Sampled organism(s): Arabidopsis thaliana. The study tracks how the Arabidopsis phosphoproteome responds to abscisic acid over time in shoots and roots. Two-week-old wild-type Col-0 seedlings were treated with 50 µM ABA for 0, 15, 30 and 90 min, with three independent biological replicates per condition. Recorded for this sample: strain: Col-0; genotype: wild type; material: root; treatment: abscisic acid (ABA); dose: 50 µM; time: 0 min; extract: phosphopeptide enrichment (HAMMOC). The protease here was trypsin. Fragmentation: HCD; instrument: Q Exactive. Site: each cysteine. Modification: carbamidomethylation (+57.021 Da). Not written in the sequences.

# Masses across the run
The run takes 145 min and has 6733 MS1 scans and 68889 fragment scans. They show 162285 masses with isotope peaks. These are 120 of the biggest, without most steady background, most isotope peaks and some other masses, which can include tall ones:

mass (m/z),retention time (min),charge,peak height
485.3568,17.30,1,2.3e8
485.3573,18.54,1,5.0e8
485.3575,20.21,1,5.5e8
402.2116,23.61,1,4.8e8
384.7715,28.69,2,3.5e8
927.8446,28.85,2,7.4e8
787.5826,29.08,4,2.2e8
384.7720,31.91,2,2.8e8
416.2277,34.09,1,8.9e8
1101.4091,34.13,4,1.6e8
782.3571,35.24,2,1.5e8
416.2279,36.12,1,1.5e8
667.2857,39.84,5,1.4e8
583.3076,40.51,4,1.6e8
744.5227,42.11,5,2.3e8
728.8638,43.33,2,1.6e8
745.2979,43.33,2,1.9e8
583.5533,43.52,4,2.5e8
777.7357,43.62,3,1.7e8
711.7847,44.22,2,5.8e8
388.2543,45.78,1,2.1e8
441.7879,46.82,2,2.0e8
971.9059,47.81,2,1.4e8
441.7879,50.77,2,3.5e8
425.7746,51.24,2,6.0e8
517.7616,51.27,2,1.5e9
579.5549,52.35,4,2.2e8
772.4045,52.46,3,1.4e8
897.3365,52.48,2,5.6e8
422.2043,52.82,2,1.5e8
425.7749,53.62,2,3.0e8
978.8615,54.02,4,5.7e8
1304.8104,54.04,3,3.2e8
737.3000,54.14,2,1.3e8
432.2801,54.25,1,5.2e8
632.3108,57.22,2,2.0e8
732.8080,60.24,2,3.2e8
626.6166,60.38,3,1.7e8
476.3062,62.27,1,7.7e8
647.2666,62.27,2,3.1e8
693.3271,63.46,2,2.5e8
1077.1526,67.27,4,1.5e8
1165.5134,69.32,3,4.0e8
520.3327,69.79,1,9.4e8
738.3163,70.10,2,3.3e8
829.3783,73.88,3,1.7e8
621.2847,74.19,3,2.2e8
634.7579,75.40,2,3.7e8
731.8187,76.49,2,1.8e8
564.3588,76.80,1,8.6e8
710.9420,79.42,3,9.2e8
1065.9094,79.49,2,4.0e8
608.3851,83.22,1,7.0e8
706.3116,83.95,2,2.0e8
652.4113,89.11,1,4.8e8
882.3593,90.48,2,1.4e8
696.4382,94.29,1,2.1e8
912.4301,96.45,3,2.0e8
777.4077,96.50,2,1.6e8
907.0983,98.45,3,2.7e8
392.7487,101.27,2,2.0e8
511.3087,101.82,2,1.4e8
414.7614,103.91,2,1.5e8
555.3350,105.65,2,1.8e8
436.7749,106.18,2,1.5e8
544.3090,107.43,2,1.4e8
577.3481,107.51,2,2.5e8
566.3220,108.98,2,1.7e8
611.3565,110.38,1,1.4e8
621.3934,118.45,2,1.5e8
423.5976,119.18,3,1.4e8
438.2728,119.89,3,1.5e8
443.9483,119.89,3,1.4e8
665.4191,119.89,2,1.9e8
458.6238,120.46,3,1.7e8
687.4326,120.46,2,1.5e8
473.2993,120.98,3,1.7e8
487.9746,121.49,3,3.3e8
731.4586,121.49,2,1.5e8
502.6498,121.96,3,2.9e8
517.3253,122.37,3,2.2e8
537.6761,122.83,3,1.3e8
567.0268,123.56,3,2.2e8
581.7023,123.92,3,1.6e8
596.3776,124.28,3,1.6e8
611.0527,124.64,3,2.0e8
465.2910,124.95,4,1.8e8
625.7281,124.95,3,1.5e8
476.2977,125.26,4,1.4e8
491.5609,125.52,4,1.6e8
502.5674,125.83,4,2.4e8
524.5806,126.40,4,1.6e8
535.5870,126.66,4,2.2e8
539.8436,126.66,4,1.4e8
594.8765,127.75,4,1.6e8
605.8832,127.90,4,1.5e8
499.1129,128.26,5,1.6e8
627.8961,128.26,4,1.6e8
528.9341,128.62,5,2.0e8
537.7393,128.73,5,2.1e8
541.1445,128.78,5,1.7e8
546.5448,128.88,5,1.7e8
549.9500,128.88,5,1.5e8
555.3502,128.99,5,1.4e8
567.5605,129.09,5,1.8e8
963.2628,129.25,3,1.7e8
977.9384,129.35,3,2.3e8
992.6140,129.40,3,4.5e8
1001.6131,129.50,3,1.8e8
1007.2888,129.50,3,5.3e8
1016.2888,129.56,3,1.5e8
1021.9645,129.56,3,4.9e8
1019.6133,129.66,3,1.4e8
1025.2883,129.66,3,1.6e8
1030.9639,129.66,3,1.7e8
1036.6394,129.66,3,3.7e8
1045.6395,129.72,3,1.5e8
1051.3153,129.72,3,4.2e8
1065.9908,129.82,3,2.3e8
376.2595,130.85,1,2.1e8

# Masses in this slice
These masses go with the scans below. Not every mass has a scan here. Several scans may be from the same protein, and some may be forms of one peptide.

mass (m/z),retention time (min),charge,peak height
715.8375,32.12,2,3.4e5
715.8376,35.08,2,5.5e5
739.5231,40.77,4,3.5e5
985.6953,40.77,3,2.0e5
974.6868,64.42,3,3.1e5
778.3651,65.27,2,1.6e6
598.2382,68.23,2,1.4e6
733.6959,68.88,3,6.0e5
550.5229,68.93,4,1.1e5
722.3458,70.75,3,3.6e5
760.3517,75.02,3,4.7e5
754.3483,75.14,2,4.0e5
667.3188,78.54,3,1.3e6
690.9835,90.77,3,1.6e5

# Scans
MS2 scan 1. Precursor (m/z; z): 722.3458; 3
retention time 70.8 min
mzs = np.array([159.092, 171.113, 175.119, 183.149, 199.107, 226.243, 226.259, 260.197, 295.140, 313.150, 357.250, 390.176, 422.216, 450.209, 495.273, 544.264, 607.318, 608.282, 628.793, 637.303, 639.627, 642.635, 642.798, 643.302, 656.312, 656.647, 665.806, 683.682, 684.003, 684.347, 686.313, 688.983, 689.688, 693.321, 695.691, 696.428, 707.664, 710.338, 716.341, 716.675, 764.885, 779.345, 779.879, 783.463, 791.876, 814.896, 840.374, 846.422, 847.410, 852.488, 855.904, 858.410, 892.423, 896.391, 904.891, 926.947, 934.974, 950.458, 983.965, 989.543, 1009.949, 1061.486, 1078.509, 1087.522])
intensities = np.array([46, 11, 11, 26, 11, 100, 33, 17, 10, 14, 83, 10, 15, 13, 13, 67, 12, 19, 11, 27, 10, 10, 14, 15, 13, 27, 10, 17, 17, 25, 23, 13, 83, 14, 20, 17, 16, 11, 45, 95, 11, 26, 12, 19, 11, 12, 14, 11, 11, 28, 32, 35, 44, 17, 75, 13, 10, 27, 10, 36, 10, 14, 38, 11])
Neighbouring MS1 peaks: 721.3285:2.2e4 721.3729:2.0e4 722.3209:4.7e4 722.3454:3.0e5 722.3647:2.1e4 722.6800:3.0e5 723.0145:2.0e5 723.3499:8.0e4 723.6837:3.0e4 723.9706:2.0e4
Candidates, best first:
* PTNHSAGNIWHS[+79.9663]SPLEPIK: 0.95
Protein: Hydroxyproline-rich glycoprotein family protein (At3g26910, Q9LW19)
Annotated peaks:
260.197  y2
357.250  y3
696.428  y6
783.463  y7
950.458  y8
1087.522  y9
544.264  y9 2+
637.303  y10 2+
814.896  y14 2+
858.410  y15 2+
926.947  y16 2+
983.965  y17 2+
656.312  y17 3+
199.107  b2
313.150  b3
450.209  b4
608.282  b6
779.345  b8
390.176  b8 2+
892.423  b9
1078.509  b10
840.374  b15 2+
904.891  b16 2+
1009.949  b18 2+
852.488  y8-H3PO4
989.543  y9-H3PO4
495.273  y9-H3PO4 2+
628.793  y10-NH3 2+
934.974  y17-H3PO4 2+
295.140  b3-H2O
1061.486  b10-NH3
642.798  b12-H3PO4 2+
686.313  b13-H3PO4 2+
855.904  b16-H3PO4 2+
896.391  b16-NH3 2+
171.113  a2
422.216  a4
689.688  parent-H3PO4 3+
716.341  parent-H2O 3+
716.675  parent-NH3 3+
159.092  imm. W
643.302  b12-H3PO4 2+ 13C
656.647  y17 3+ 13C

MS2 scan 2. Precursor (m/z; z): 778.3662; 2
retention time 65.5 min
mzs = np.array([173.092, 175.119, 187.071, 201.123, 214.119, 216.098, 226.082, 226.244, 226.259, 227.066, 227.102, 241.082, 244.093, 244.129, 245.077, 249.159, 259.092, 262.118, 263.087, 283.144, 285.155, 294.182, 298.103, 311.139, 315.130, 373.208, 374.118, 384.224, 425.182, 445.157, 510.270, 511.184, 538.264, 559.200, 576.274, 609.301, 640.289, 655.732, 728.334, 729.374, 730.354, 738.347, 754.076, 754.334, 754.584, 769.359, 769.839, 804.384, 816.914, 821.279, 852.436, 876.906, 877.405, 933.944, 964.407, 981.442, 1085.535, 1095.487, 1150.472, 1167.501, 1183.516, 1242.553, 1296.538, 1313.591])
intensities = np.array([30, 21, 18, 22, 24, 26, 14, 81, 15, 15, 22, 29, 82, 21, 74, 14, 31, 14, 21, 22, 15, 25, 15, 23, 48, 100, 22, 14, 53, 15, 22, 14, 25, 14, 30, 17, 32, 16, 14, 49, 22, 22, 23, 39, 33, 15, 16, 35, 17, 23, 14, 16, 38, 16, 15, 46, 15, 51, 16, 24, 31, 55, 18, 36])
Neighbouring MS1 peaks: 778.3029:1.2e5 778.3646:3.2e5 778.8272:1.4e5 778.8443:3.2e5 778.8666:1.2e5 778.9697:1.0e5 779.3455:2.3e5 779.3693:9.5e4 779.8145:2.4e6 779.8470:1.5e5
Candidates, best first:
* YLSSHS[+79.9663]APLFPEK: 0.45
* YLSS[+79.9663]HSAPLFPEK: 0.30
* YLS[+79.9663]SHSAPLFPEK: 0.15
The site of the modification is ambiguous.
Protein: Hydroxyproline-rich glycoprotein family protein (At3g26910, Q9LW19)
Annotated peaks under the best match:
373.208  y3
640.289  y11 2+
1183.516  b10
728.334  b7-H3PO4
1085.535  b10-H3PO4
249.159  a2
729.374  parent-H3PO4 2+
769.359  parent-H2O 2+
769.839  parent-NH3 2+
Probably co-isolated: NEAFNCNNADIFK/2 at m/z 778.85, with b2 244.093, y2 294.182, b3 315.130, y8 981.442, y9 1095.487, y10 1242.553, y11 1313.591

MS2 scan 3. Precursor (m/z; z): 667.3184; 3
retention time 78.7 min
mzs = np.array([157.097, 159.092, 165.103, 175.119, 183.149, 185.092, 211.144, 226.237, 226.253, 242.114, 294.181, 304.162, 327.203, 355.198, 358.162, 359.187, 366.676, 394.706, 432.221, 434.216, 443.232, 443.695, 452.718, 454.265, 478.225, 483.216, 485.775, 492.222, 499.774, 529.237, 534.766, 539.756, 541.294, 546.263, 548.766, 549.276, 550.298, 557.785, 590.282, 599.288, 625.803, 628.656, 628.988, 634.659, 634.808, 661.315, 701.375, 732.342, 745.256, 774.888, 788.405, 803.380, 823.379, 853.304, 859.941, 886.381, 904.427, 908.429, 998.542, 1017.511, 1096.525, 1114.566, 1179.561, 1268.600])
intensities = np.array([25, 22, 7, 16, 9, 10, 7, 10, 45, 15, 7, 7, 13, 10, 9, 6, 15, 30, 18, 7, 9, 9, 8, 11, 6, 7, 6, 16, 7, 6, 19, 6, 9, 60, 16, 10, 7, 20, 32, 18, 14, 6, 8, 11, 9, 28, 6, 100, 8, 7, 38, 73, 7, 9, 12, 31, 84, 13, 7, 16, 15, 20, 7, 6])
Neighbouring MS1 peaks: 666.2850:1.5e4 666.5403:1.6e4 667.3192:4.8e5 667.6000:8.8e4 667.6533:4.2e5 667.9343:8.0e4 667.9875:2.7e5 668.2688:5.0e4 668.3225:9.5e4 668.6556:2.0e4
Candidates, best first:
* SPGLVGHS[+79.9663]APLTAWNQER: 0.99
Protein: Hydroxyproline-rich glycoprotein family protein (At3g26910, Q9LW19)
Annotated peaks:
175.119  y1
304.162  y2
432.221  y3
546.263  y4
732.342  y5
366.676  y5 2+
803.380  y6
904.427  y7
452.718  y7 2+
1017.511  y8
1114.566  y9
557.785  y9 2+
823.379  y14 2+
908.429  y16 2+
185.092  b2
242.114  b3
355.198  b4
454.265  b5
886.381  b9
443.695  b9 2+
492.222  b10 2+
1096.525  b11
548.766  b11 2+
599.288  b12 2+
1268.600  b13
634.808  b13 2+
529.237  y4-NH3
358.162  y5-NH3 2+
549.276  y9-NH3 2+
359.187  b8-H3PO4 2+
788.405  b9-H3PO4
394.706  b9-H3PO4 2+
443.232  b10-H3PO4 2+
483.216  b10-H2O 2+
998.542  b11-H3PO4
499.774  b11-H3PO4 2+
539.756  b11-H2O 2+
1179.561  b12-H2O
550.298  b12-H3PO4 2+
590.282  b12-H2O 2+
625.803  b13-H2O 2+
157.097  a2
327.203  a4
634.659  parent-H3PO4 3+
661.315  parent-H2O 3+
183.149  int PL-CO
211.144  int PL
159.092  imm. W

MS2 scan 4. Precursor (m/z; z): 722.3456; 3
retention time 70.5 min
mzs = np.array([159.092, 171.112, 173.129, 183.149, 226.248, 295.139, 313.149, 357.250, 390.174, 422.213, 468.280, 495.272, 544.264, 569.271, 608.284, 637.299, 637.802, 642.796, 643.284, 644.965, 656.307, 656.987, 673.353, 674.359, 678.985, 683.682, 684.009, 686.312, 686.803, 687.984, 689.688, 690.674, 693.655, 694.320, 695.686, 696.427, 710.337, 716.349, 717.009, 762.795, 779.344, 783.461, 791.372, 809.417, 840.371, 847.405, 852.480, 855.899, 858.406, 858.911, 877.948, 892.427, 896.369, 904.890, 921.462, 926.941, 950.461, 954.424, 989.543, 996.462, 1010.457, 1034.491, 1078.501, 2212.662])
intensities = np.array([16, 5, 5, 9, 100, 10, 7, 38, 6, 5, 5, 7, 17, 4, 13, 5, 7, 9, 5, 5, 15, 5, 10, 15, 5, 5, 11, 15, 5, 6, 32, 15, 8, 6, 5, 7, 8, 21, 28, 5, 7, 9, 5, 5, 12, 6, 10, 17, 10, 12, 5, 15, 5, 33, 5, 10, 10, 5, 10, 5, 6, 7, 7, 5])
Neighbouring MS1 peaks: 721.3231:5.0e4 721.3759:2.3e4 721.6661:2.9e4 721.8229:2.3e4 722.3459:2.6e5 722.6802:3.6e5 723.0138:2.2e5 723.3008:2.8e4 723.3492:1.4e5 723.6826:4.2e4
Same precursor as scan 1 and at about the same time. Shared peaks include scan 1's y6, y7, y8, y9 2+, y10 2+, y15 2+, y16 2+ and y17 3+.
Candidates, best first:
* PTNHSAGNIWHS[+79.9663]SPLEPIK: 0.98
Protein: Hydroxyproline-rich glycoprotein family protein (At3g26910, Q9LW19)
Annotated peaks:
357.250  y3
696.427  y6
783.461  y7
950.461  y8
544.264  y9 2+
637.299  y10 2+
858.406  y15 2+
926.941  y16 2+
656.307  y17 3+
1034.491  y18 2+
313.149  b3
608.284  b6
779.344  b8
390.174  b8 2+
892.427  b9
1078.501  b10
840.371  b15 2+
904.890  b16 2+
468.280  y4-H2O
852.480  y8-H3PO4
989.543  y9-H3PO4
495.272  y9-H3PO4 2+
809.417  y15-H3PO4 2+
877.948  y16-H3PO4 2+
295.139  b3-H2O
642.796  b12-H3PO4 2+
686.312  b13-H3PO4 2+
791.372  b15-H3PO4 2+
855.899  b16-H3PO4 2+
896.369  b16-NH3 2+
171.112  a2
689.688  parent-H3PO4 3+
716.349  parent-H2O 3+
159.092  imm. W
637.802  y10 2+ 13C
858.911  y15 2+ 13C

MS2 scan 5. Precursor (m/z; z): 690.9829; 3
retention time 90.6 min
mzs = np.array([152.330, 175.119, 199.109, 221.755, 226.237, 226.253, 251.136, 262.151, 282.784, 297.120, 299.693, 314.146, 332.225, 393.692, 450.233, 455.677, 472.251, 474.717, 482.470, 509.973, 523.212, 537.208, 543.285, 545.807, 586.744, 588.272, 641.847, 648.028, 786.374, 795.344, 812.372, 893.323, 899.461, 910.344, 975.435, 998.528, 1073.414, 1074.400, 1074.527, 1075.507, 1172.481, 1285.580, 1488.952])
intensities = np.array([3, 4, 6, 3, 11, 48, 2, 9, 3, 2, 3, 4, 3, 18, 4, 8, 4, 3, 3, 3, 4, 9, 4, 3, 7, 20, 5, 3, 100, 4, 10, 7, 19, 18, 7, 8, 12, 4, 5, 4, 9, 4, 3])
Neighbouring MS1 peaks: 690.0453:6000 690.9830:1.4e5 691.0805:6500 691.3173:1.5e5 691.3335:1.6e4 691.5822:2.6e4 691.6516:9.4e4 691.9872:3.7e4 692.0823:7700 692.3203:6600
Candidates, best first:
* QANPS[+79.9663]FNAYVLPTPNDSR: 0.90
Protein: Hydroxyproline-rich glycoprotein family protein (At3g26910, Q9LW19)
Annotated peaks:
175.119  y1
262.151  y2
588.272  y5
786.374  y7
393.692  y7 2+
899.461  y8
450.233  y8 2+
998.528  y9
314.146  b3
910.344  b8
1073.414  b9
1172.481  b10
297.120  b3-NH3
812.372  b8-H3PO4
893.323  b8-NH3
975.435  b9-H3PO4
199.109  int PT

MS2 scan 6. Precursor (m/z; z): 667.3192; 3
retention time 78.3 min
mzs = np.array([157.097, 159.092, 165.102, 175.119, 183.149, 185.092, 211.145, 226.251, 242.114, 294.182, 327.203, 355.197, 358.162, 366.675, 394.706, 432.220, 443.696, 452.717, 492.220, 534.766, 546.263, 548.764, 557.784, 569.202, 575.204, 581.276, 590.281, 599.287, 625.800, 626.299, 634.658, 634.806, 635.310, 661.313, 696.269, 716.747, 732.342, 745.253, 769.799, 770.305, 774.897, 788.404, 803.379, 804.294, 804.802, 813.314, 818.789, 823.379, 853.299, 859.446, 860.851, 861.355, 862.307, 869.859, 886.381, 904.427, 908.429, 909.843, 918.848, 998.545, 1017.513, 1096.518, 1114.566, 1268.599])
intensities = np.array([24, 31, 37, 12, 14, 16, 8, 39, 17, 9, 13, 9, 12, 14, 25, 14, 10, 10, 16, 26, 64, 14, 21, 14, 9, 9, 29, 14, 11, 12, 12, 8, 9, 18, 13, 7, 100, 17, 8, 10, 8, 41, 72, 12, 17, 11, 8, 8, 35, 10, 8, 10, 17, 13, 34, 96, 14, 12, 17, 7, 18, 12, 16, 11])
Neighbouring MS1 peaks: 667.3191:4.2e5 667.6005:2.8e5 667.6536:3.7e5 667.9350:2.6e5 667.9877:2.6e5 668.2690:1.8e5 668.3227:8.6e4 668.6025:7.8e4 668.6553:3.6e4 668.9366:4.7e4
The same precursor as scan 3 and at about the same time. Shared peaks include that scan's y6, y7, y7 2+, y8, y9, y9 2+, y14 2+ and y16 2+.
Candidates, best first:
* SPGLVGHS[+79.9663]APLTAWNQER: 0.99
Protein: Hydroxyproline-rich glycoprotein family protein (At3g26910, Q9LW19)
Annotated peaks:
175.119  y1
432.220  y3
546.263  y4
732.342  y5
366.675  y5 2+
803.379  y6
904.427  y7
452.717  y7 2+
1017.513  y8
1114.566  y9
557.784  y9 2+
823.379  y14 2+
908.429  y16 2+
185.092  b2
242.114  b3
355.197  b4
886.381  b9
443.696  b9 2+
492.220  b10 2+
1096.518  b11
548.764  b11 2+
599.287  b12 2+
1268.599  b13
634.806  b13 2+
358.162  y5-NH3 2+
859.446  y16-H3PO4 2+
788.404  b9-H3PO4
394.706  b9-H3PO4 2+
998.545  b11-H3PO4
590.281  b12-H2O 2+
625.800  b13-H2O 2+
157.097  a2
327.203  a4
634.658  parent-H3PO4 3+
661.313  parent-H2O 3+
183.149  int PL-CO
211.145  int PL
159.092  imm. W
626.299  b13-H2O 2+ 13C
635.310  b13 2+ 13C

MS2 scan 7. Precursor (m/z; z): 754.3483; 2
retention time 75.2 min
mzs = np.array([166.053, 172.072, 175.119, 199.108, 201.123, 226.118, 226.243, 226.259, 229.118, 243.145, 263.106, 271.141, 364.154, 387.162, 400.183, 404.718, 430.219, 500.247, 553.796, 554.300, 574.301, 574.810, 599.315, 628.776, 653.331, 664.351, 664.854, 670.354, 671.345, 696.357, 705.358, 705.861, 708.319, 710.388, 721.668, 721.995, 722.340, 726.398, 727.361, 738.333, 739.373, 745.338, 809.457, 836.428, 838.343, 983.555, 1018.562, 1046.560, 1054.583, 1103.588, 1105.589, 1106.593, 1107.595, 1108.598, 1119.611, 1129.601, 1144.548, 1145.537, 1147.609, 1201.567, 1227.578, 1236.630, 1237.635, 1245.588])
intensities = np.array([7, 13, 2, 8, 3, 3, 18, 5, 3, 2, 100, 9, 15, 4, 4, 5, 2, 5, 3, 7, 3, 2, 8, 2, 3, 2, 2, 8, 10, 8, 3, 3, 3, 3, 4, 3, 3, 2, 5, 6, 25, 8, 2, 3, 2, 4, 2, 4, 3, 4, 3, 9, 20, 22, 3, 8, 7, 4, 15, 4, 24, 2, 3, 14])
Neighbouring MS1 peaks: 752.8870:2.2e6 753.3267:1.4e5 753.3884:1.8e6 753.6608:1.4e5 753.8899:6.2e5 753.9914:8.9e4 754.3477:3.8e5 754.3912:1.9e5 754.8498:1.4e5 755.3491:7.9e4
Candidates, best first:
* RDDIVAS[+79.9663]PPLTPM[+15.9949]: 0.99
Protein: Hydroxyproline-rich glycoprotein family protein (At3g26910, Q9LW19)
Annotated peaks:
166.053  y1
263.106  y2
364.154  y3
671.345  y6
838.343  y7
387.162  b3
500.247  b4
599.315  b5
670.354  b6
1144.548  b10
1245.588  b11
199.108  y2-CH4SO
653.331  b6-NH3
739.373  b7-H3PO4
836.428  b8-H3PO4
1046.560  b10-H3PO4
1147.609  b11-H3PO4
1227.578  b11-H2O
705.358  parent-H3PO4 2+
745.338  parent-H2O 2+
201.123  int DI-CO
229.118  int DI
705.861  parent-H3PO4 2+ 13C

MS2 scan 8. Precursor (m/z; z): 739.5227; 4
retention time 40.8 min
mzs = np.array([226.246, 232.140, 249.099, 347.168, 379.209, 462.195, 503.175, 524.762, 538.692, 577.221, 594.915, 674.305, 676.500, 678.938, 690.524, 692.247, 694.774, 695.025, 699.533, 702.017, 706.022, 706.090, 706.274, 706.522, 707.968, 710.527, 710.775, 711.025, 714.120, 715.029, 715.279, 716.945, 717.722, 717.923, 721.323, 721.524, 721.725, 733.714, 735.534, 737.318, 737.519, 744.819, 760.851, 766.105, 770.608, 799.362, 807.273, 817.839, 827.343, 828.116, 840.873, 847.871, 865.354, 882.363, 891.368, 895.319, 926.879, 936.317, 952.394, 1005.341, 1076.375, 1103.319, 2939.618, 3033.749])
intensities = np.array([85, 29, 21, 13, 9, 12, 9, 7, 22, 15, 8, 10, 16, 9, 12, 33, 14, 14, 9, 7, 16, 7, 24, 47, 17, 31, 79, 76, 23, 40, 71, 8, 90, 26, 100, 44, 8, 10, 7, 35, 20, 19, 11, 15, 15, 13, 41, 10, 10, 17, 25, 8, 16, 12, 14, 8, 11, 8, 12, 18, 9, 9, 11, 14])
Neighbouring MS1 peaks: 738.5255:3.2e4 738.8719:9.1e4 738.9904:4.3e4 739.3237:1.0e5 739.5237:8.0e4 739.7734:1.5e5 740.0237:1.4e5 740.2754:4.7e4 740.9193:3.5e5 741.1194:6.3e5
Candidates, best first:
* QHIDCDLSVHGNEM[+15.9949]EAS[+79.9663]EDDDDDGR: 0.99
Protein: Hydroxyproline-rich glycoprotein family protein (At3g26910, Q9LW19)
Annotated peaks:
232.140  y2
347.168  y3
462.195  y4
577.221  y5
692.247  y6
807.273  y7
936.317  y8
1103.319  y9
379.209  b3
891.368  b15 2+
926.879  b16 2+
716.945  b18 3+
1005.341  y9-H3PO4
503.175  y9-H3PO4 2+
1076.375  y10-H3PO4
538.692  y10-H3PO4 2+
895.319  y16-H3PO4 2+
249.099  b2-NH3
865.354  b7-NH3
952.394  b8-NH3
744.819  b13-NH3 2+
817.839  b14-H2O 2+
715.029  parent-H3PO4 4+
715.279  parent-H3PO4 4+ 13C

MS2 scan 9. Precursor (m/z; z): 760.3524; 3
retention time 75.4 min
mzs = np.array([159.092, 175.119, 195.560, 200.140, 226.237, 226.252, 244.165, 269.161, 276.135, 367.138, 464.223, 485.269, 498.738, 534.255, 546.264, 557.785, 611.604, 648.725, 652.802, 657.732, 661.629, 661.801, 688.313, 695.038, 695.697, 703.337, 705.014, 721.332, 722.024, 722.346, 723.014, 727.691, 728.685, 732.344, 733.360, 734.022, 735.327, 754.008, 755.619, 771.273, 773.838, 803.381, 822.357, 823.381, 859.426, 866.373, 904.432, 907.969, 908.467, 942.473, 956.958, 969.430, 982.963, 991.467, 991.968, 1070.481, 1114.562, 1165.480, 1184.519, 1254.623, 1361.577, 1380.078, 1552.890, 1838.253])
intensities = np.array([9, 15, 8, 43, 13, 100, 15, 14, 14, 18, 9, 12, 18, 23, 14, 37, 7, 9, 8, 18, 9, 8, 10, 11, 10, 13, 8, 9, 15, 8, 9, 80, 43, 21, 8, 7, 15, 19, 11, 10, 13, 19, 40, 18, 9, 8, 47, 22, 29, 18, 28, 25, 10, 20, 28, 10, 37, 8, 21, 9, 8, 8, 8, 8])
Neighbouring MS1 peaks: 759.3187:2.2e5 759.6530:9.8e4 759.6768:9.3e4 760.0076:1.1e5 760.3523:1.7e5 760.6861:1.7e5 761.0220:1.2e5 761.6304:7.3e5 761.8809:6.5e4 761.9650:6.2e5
Against scan 6, this peptide measures about 279.10 Da heavier. The peaks in common include that scan's y1, y4, y5, y6, y7, y9, y9 2+ and y14 2+. Shifted by that mass, divided by the ion's charge: that scan's b9 to 1165.480 (b11 here), b11 2+ to 688.313 (b13 2+ here).
Candidates, best first:
* AKS[+79.9663]PGLVGHS[+79.9663]APLTAWNQER: 0.99
Protein: Hydroxyproline-rich glycoprotein family protein (At3g26910, Q9LW19)
Annotated peaks:
175.119  y1
546.264  y4
732.344  y5
803.381  y6
904.432  y7
1114.562  y9
557.785  y9 2+
773.838  y13 2+
823.381  y14 2+
956.958  y17 2+
200.140  b2
367.138  b3
733.360  b7
464.223  b9 2+
1165.480  b11
688.313  b13 2+
1254.623  y11-H3PO4
907.969  y17-H3PO4 2+
991.467  y18-H3PO4 2+
269.161  b3-H3PO4
498.738  b10-H3PO4 2+
534.255  b11-H3PO4 2+
727.691  parent-H3PO4 3+
159.092  imm. W
908.467  y17-H3PO4 2+ 13C
991.968  y18-H3PO4 2+ 13C

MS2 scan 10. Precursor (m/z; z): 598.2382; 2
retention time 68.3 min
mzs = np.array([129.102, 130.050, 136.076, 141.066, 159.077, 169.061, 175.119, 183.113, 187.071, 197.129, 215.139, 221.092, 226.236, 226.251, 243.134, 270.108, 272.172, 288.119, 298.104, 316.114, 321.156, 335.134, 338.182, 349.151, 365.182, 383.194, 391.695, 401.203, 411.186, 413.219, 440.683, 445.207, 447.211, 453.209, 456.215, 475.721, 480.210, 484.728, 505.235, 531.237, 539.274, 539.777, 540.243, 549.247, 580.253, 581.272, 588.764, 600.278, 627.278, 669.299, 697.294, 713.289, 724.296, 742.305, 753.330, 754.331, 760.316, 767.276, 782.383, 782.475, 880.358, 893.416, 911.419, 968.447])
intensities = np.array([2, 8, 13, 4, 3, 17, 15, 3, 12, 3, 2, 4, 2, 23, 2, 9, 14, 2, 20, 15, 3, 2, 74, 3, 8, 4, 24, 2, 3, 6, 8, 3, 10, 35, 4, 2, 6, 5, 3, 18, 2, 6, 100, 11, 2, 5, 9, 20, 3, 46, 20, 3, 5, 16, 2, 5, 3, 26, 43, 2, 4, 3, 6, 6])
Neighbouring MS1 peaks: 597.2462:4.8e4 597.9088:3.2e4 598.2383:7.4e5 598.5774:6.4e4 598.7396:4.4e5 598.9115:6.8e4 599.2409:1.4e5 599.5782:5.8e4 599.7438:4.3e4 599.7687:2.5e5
Candidates, best first:
* EGELS[+79.9663]FDYR: 0.99
Protein: Hydroxyproline-rich glycoprotein family protein (At3g26910, Q9LW19)
Annotated peaks:
175.119  y1
338.182  y2
453.209  y3
600.278  y4
767.276  y5
880.358  y6
440.683  y6 2+
187.071  b2
316.114  b3
321.156  y2-NH3
669.299  y5-H3PO4
782.383  y6-H3PO4
391.695  y6-H3PO4 2+
911.419  y7-H3PO4
456.215  y7-H3PO4 2+
968.447  y8-H3PO4
484.728  y8-H3PO4 2+
169.061  b2-H2O
298.104  b3-H2O
411.186  b4-H2O
760.316  b7-H3PO4
159.077  a2
288.119  a3
549.247  parent-H3PO4 2+
215.139  int EL-CO
243.134  int EL
136.076  imm. Y

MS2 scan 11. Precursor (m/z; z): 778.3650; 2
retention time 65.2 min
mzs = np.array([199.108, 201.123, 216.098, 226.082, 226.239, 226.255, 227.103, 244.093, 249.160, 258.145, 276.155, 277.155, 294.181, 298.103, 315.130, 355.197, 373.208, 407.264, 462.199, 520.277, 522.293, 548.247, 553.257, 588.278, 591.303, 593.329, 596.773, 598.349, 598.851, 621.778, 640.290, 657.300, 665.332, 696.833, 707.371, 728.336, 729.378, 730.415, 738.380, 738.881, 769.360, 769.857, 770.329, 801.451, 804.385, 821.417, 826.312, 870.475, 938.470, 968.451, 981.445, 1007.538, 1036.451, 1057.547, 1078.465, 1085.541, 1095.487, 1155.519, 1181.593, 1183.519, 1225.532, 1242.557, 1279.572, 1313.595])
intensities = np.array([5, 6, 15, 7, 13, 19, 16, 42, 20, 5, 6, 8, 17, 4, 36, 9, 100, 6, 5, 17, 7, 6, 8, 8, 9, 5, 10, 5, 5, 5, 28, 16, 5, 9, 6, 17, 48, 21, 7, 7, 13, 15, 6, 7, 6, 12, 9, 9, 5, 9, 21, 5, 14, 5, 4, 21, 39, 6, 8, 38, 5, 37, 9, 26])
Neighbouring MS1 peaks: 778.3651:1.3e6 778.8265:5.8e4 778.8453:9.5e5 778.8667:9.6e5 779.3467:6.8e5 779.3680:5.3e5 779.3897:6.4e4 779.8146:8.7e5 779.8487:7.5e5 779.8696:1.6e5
Candidates, best first:
* YLSSHS[+79.9663]APLFPEK: 0.99
Protein: Hydroxyproline-rich glycoprotein family protein (At3g26910, Q9LW19)
Annotated peaks:
276.155  y2
373.208  y3
520.277  y4
730.415  y6
801.451  y7
968.451  y8
553.257  y9 2+
596.773  y10 2+
1279.572  y11
640.290  y11 2+
696.833  y12 2+
277.155  b2
588.278  b5
826.312  b7
1036.451  b9
1183.519  b10
258.145  y2-H2O
355.197  y3-H2O
870.475  y8-H3PO4
1007.538  y9-H3PO4
1181.593  y11-H3PO4
591.303  y11-H3PO4 2+
657.300  b6-H3PO4
728.336  b7-H3PO4
938.470  b9-H3PO4
1085.541  b10-H3PO4
249.160  a2
1155.519  a10
729.378  parent-H3PO4 2+
769.360  parent-H2O 2+
769.857  parent-NH3 2+
199.108  int PE-CO
201.123  int LS
227.103  int PE
Probably co-isolated: NEAFNCNNADIFK/2 at m/z 778.85, with b2 244.093, y2 294.181, b3 315.130, y3 407.264, b4 462.199, y4 522.293, y5 593.329, y6 707.371, y7 821.417, y8 981.445, y9 1095.487, y10 1242.557, y11 1313.595

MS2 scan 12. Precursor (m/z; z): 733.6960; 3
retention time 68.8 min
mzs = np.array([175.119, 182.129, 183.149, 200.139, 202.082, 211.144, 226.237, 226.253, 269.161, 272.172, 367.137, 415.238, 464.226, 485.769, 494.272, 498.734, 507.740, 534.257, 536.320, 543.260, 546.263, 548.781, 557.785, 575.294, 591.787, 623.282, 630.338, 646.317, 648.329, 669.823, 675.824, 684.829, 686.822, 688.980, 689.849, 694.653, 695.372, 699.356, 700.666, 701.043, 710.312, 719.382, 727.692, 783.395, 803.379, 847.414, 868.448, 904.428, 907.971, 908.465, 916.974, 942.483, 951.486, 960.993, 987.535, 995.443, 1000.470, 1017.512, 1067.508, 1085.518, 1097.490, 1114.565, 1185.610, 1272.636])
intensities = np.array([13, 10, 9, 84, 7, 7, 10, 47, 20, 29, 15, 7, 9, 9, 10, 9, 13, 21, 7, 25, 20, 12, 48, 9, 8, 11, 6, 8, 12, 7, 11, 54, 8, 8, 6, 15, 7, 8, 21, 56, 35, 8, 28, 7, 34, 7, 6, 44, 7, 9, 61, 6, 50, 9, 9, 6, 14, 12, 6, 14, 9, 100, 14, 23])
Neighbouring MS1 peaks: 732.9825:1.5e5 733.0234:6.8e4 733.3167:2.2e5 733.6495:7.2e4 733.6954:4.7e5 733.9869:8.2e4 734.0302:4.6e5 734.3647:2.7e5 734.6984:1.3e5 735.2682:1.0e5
Relative to scan 9, the neutral mass is about 79.97 Da lighter. Recurring here: scan 9's b3, b9 2+, y1, y4, y6, y7, y9 and y9 2+. Shifted by that mass, divided by the ion's charge: that scan's b11 to 1085.518, b13 2+ to 648.329, y14 2+ to 783.395, y17 2+ to 916.974.
Candidates, best first:
* AKS[+79.9663]PGLVGHSAPLTAWNQER: 0.99
Protein: Hydroxyproline-rich glycoprotein family protein (At3g26910, Q9LW19)
Annotated peaks:
175.119  y1
546.263  y4
803.379  y6
904.428  y7
1017.512  y8
1114.565  y9
557.785  y9 2+
1185.610  y10
1272.636  y11
783.395  y14 2+
868.448  y16 2+
916.974  y17 2+
1000.470  y18 2+
200.139  b2
367.137  b3
464.226  b9 2+
507.740  b10 2+
1085.518  b11
543.260  b11 2+
591.787  b12 2+
648.329  b13 2+
548.781  y9-H2O 2+
907.971  y17-H2O 2+
908.465  y17-NH3 2+
951.486  y18-H3PO4 2+
182.129  b2-H2O
269.161  b3-H3PO4
536.320  b6-H3PO4
415.238  b9-H3PO4 2+
498.734  b10-H2O 2+
987.535  b11-H3PO4
1067.508  b11-H2O
494.272  b11-H3PO4 2+
534.257  b11-H2O 2+
689.849  b14-H2O 2+
701.043  parent-H3PO4 3+
727.692  parent-H2O 3+
183.149  int PL-CO
211.144  int PL

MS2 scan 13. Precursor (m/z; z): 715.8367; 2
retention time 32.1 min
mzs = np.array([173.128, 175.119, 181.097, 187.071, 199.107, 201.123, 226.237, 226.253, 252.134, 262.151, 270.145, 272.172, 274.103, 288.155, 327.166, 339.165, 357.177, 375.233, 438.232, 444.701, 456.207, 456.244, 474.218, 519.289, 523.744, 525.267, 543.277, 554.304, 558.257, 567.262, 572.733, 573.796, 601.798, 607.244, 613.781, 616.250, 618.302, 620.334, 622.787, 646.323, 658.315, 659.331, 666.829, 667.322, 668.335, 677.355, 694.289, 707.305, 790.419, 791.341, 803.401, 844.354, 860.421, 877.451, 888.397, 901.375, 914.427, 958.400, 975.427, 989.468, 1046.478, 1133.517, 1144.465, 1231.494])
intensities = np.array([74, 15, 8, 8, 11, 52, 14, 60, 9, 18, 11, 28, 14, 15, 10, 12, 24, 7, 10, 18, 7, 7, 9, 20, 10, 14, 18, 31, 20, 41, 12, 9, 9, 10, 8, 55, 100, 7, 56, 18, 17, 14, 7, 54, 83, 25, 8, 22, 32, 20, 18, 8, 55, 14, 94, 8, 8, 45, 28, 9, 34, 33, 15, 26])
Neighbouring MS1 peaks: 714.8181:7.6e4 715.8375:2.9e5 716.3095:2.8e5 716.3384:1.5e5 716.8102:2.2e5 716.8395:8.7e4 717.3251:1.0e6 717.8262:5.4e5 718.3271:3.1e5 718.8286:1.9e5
Candidates, best first:
* VSPTASPPPASS[+79.9663]PR: 0.80
* VSPTASPPPAS[+79.9663]SPR: 0.20
The site of the modification is ambiguous.
Protein: Hydroxyproline-rich glycoprotein family protein (At3g26910, Q9LW19)
Annotated peaks under the best match:
175.119  y1
272.172  y2
694.289  y6
791.341  y7
888.397  y8
444.701  y8 2+
975.427  y9
1046.478  y10
523.744  y10 2+
622.787  y12 2+
456.244  b5
543.277  b6
790.419  y8-H3PO4
877.451  y9-H3PO4
958.400  y9-NH3
573.796  y12-H3PO4 2+
613.781  y12-H2O 2+
438.232  b5-H2O
525.267  b6-H2O
252.134  int PTA-H2O
270.145  int PTA
357.177  int SPTA

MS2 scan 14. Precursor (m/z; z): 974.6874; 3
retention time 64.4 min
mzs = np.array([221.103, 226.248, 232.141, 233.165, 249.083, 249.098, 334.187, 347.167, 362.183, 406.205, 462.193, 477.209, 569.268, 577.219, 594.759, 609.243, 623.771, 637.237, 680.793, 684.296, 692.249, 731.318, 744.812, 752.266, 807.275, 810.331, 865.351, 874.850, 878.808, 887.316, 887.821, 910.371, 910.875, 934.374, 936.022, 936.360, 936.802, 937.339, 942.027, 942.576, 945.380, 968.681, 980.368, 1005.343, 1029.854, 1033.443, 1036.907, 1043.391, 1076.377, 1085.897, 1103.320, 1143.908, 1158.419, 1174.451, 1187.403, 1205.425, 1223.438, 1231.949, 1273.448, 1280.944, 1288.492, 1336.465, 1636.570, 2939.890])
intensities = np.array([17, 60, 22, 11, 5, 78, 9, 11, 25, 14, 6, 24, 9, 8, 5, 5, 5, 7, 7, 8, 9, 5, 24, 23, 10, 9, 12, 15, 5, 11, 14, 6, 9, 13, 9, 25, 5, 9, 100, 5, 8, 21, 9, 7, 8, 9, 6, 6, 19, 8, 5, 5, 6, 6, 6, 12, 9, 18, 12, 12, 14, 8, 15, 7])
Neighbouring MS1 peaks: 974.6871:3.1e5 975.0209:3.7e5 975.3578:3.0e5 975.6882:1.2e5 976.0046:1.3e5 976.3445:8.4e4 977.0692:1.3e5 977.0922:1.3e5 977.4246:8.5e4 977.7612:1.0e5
Against scan 8, the neutral mass is about 33.02 Da lighter. Recurring here: scan 8's y2, y3, y4, y5, y6, y7 and y9. Moved by the same mass, divided by the ion's charge: that scan's b15 2+ to 874.850, b16 2+ to 910.371.
Candidates, best first:
* [-17.0265]-QHIDCDLSVHGNEMEAS[+79.9663]EDDDDDGR: 0.99
Protein: Hydroxyproline-rich glycoprotein family protein (At3g26910, Q9LW19)
Annotated peaks:
232.141  y2
347.167  y3
462.193  y4
577.219  y5
692.249  y6
807.275  y7
1103.320  y9
1085.897  y19 2+
1280.944  y22 2+
249.098  b2
362.183  b3
477.209  b4
637.237  b5
752.266  b6
865.351  b7
594.759  b10 2+
744.812  b13 2+
810.331  b14 2+
874.850  b15 2+
910.371  b16 2+
1005.343  y9-H3PO4
1076.377  y10-H3PO4
1205.425  y11-H3PO4
1336.465  y12-H3PO4
1636.570  y15-H3PO4
887.316  y16-H3PO4 2+
980.368  y18-H3PO4 2+
1036.907  y19-H3PO4 2+
1231.949  y22-H3PO4 2+
1288.492  y23-H3PO4 2+
934.374  b8-H2O
1033.443  b9-H2O
221.103  a2
334.187  a3
609.243  a5
942.027  parent-H3PO4 3+
968.681  parent-H2O 3+
887.821  y16-H3PO4 2+ 13C
910.875  b16 2+ 13C

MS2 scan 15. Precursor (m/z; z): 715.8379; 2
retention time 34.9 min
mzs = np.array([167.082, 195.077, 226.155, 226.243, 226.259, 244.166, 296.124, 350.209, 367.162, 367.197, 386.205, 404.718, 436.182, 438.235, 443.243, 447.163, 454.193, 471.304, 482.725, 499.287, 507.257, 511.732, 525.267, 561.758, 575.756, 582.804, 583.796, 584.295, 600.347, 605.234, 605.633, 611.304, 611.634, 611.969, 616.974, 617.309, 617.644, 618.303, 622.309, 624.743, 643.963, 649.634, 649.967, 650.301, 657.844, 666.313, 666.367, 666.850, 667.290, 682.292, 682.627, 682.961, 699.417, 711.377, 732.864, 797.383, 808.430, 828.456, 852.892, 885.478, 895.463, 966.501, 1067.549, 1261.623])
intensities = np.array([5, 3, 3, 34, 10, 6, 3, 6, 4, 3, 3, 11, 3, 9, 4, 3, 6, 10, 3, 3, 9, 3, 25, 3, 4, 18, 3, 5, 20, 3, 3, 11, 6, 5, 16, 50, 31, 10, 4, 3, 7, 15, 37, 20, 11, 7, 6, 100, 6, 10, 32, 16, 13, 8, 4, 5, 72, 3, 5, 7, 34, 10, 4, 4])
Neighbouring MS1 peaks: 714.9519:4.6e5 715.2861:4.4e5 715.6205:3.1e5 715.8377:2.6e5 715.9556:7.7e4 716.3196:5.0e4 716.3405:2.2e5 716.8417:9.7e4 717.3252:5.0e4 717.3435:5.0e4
Candidates, best first:
* VS[+79.9663]PTASPPPASSPR: 0.99
Protein: Hydroxyproline-rich glycoprotein family protein (At3g26910, Q9LW19)
Annotated peaks:
711.377  y7
808.430  y8
404.718  y8 2+
895.463  y9
966.501  y10
1067.549  y11
582.804  y12 2+
617.309  y13-H3PO4 2+
367.197  b4-H3PO4
447.163  b4-H2O
438.235  b5-H3PO4
525.267  b6-H3PO4
605.234  b6-H2O
666.850  parent-H3PO4 2+

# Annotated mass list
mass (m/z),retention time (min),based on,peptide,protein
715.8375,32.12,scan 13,VSPTASPPPASS[+79.9663]PR (site uncertain),Hydroxyproline-rich glycoprotein family protein (Q9LW19)
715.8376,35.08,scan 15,VS[+79.9663]PTASPPPASSPR,Hydroxyproline-rich glycoprotein family protein (Q9LW19)
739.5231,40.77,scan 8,QHIDCDLSVHGNEM[+15.9949]EAS[+79.9663]EDDDDDGR,Hydroxyproline-rich glycoprotein family protein (Q9LW19)
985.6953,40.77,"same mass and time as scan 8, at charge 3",QHIDCDLSVHGNEM[+15.9949]EAS[+79.9663]EDDDDDGR,Hydroxyproline-rich glycoprotein family protein (Q9LW19)
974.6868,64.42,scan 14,[-17.0265]-QHIDCDLSVHGNEMEAS[+79.9663]EDDDDDGR,Hydroxyproline-rich glycoprotein family protein (Q9LW19)
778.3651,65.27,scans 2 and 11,YLSSHS[+79.9663]APLFPEK,Hydroxyproline-rich glycoprotein family protein (Q9LW19)
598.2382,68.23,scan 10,EGELS[+79.9663]FDYR,Hydroxyproline-rich glycoprotein family protein (Q9LW19)
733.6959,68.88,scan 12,AKS[+79.9663]PGLVGHSAPLTAWNQER,Hydroxyproline-rich glycoprotein family protein (Q9LW19)
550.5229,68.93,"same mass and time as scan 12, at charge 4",AKS[+79.9663]PGLVGHSAPLTAWNQER,Hydroxyproline-rich glycoprotein family protein (Q9LW19)
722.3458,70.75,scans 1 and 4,PTNHSAGNIWHS[+79.9663]SPLEPIK,Hydroxyproline-rich glycoprotein family protein (Q9LW19)
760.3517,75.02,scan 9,AKS[+79.9663]PGLVGHS[+79.9663]APLTAWNQER,Hydroxyproline-rich glycoprotein family protein (Q9LW19)
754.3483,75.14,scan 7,RDDIVAS[+79.9663]PPLTPM[+15.9949],Hydroxyproline-rich glycoprotein family protein (Q9LW19)
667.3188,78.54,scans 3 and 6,SPGLVGHS[+79.9663]APLTAWNQER,Hydroxyproline-rich glycoprotein family protein (Q9LW19)
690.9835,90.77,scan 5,QANPS[+79.9663]FNAYVLPTPNDSR,Hydroxyproline-rich glycoprotein family protein (Q9LW19)

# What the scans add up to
- Scans 1, 2, 3, 4, 5, 6, 7, 8, 9, 10, 11, 12, 13, 14 and 15: 9 peptides of Hydroxyproline-rich glycoprotein family protein (At3g26910, Q9LW19). These scans cover residues 234-258, 263-271, 324-336, 346-363, 376-394, 475-488, 509-528 and 575-587 of its 621 residues.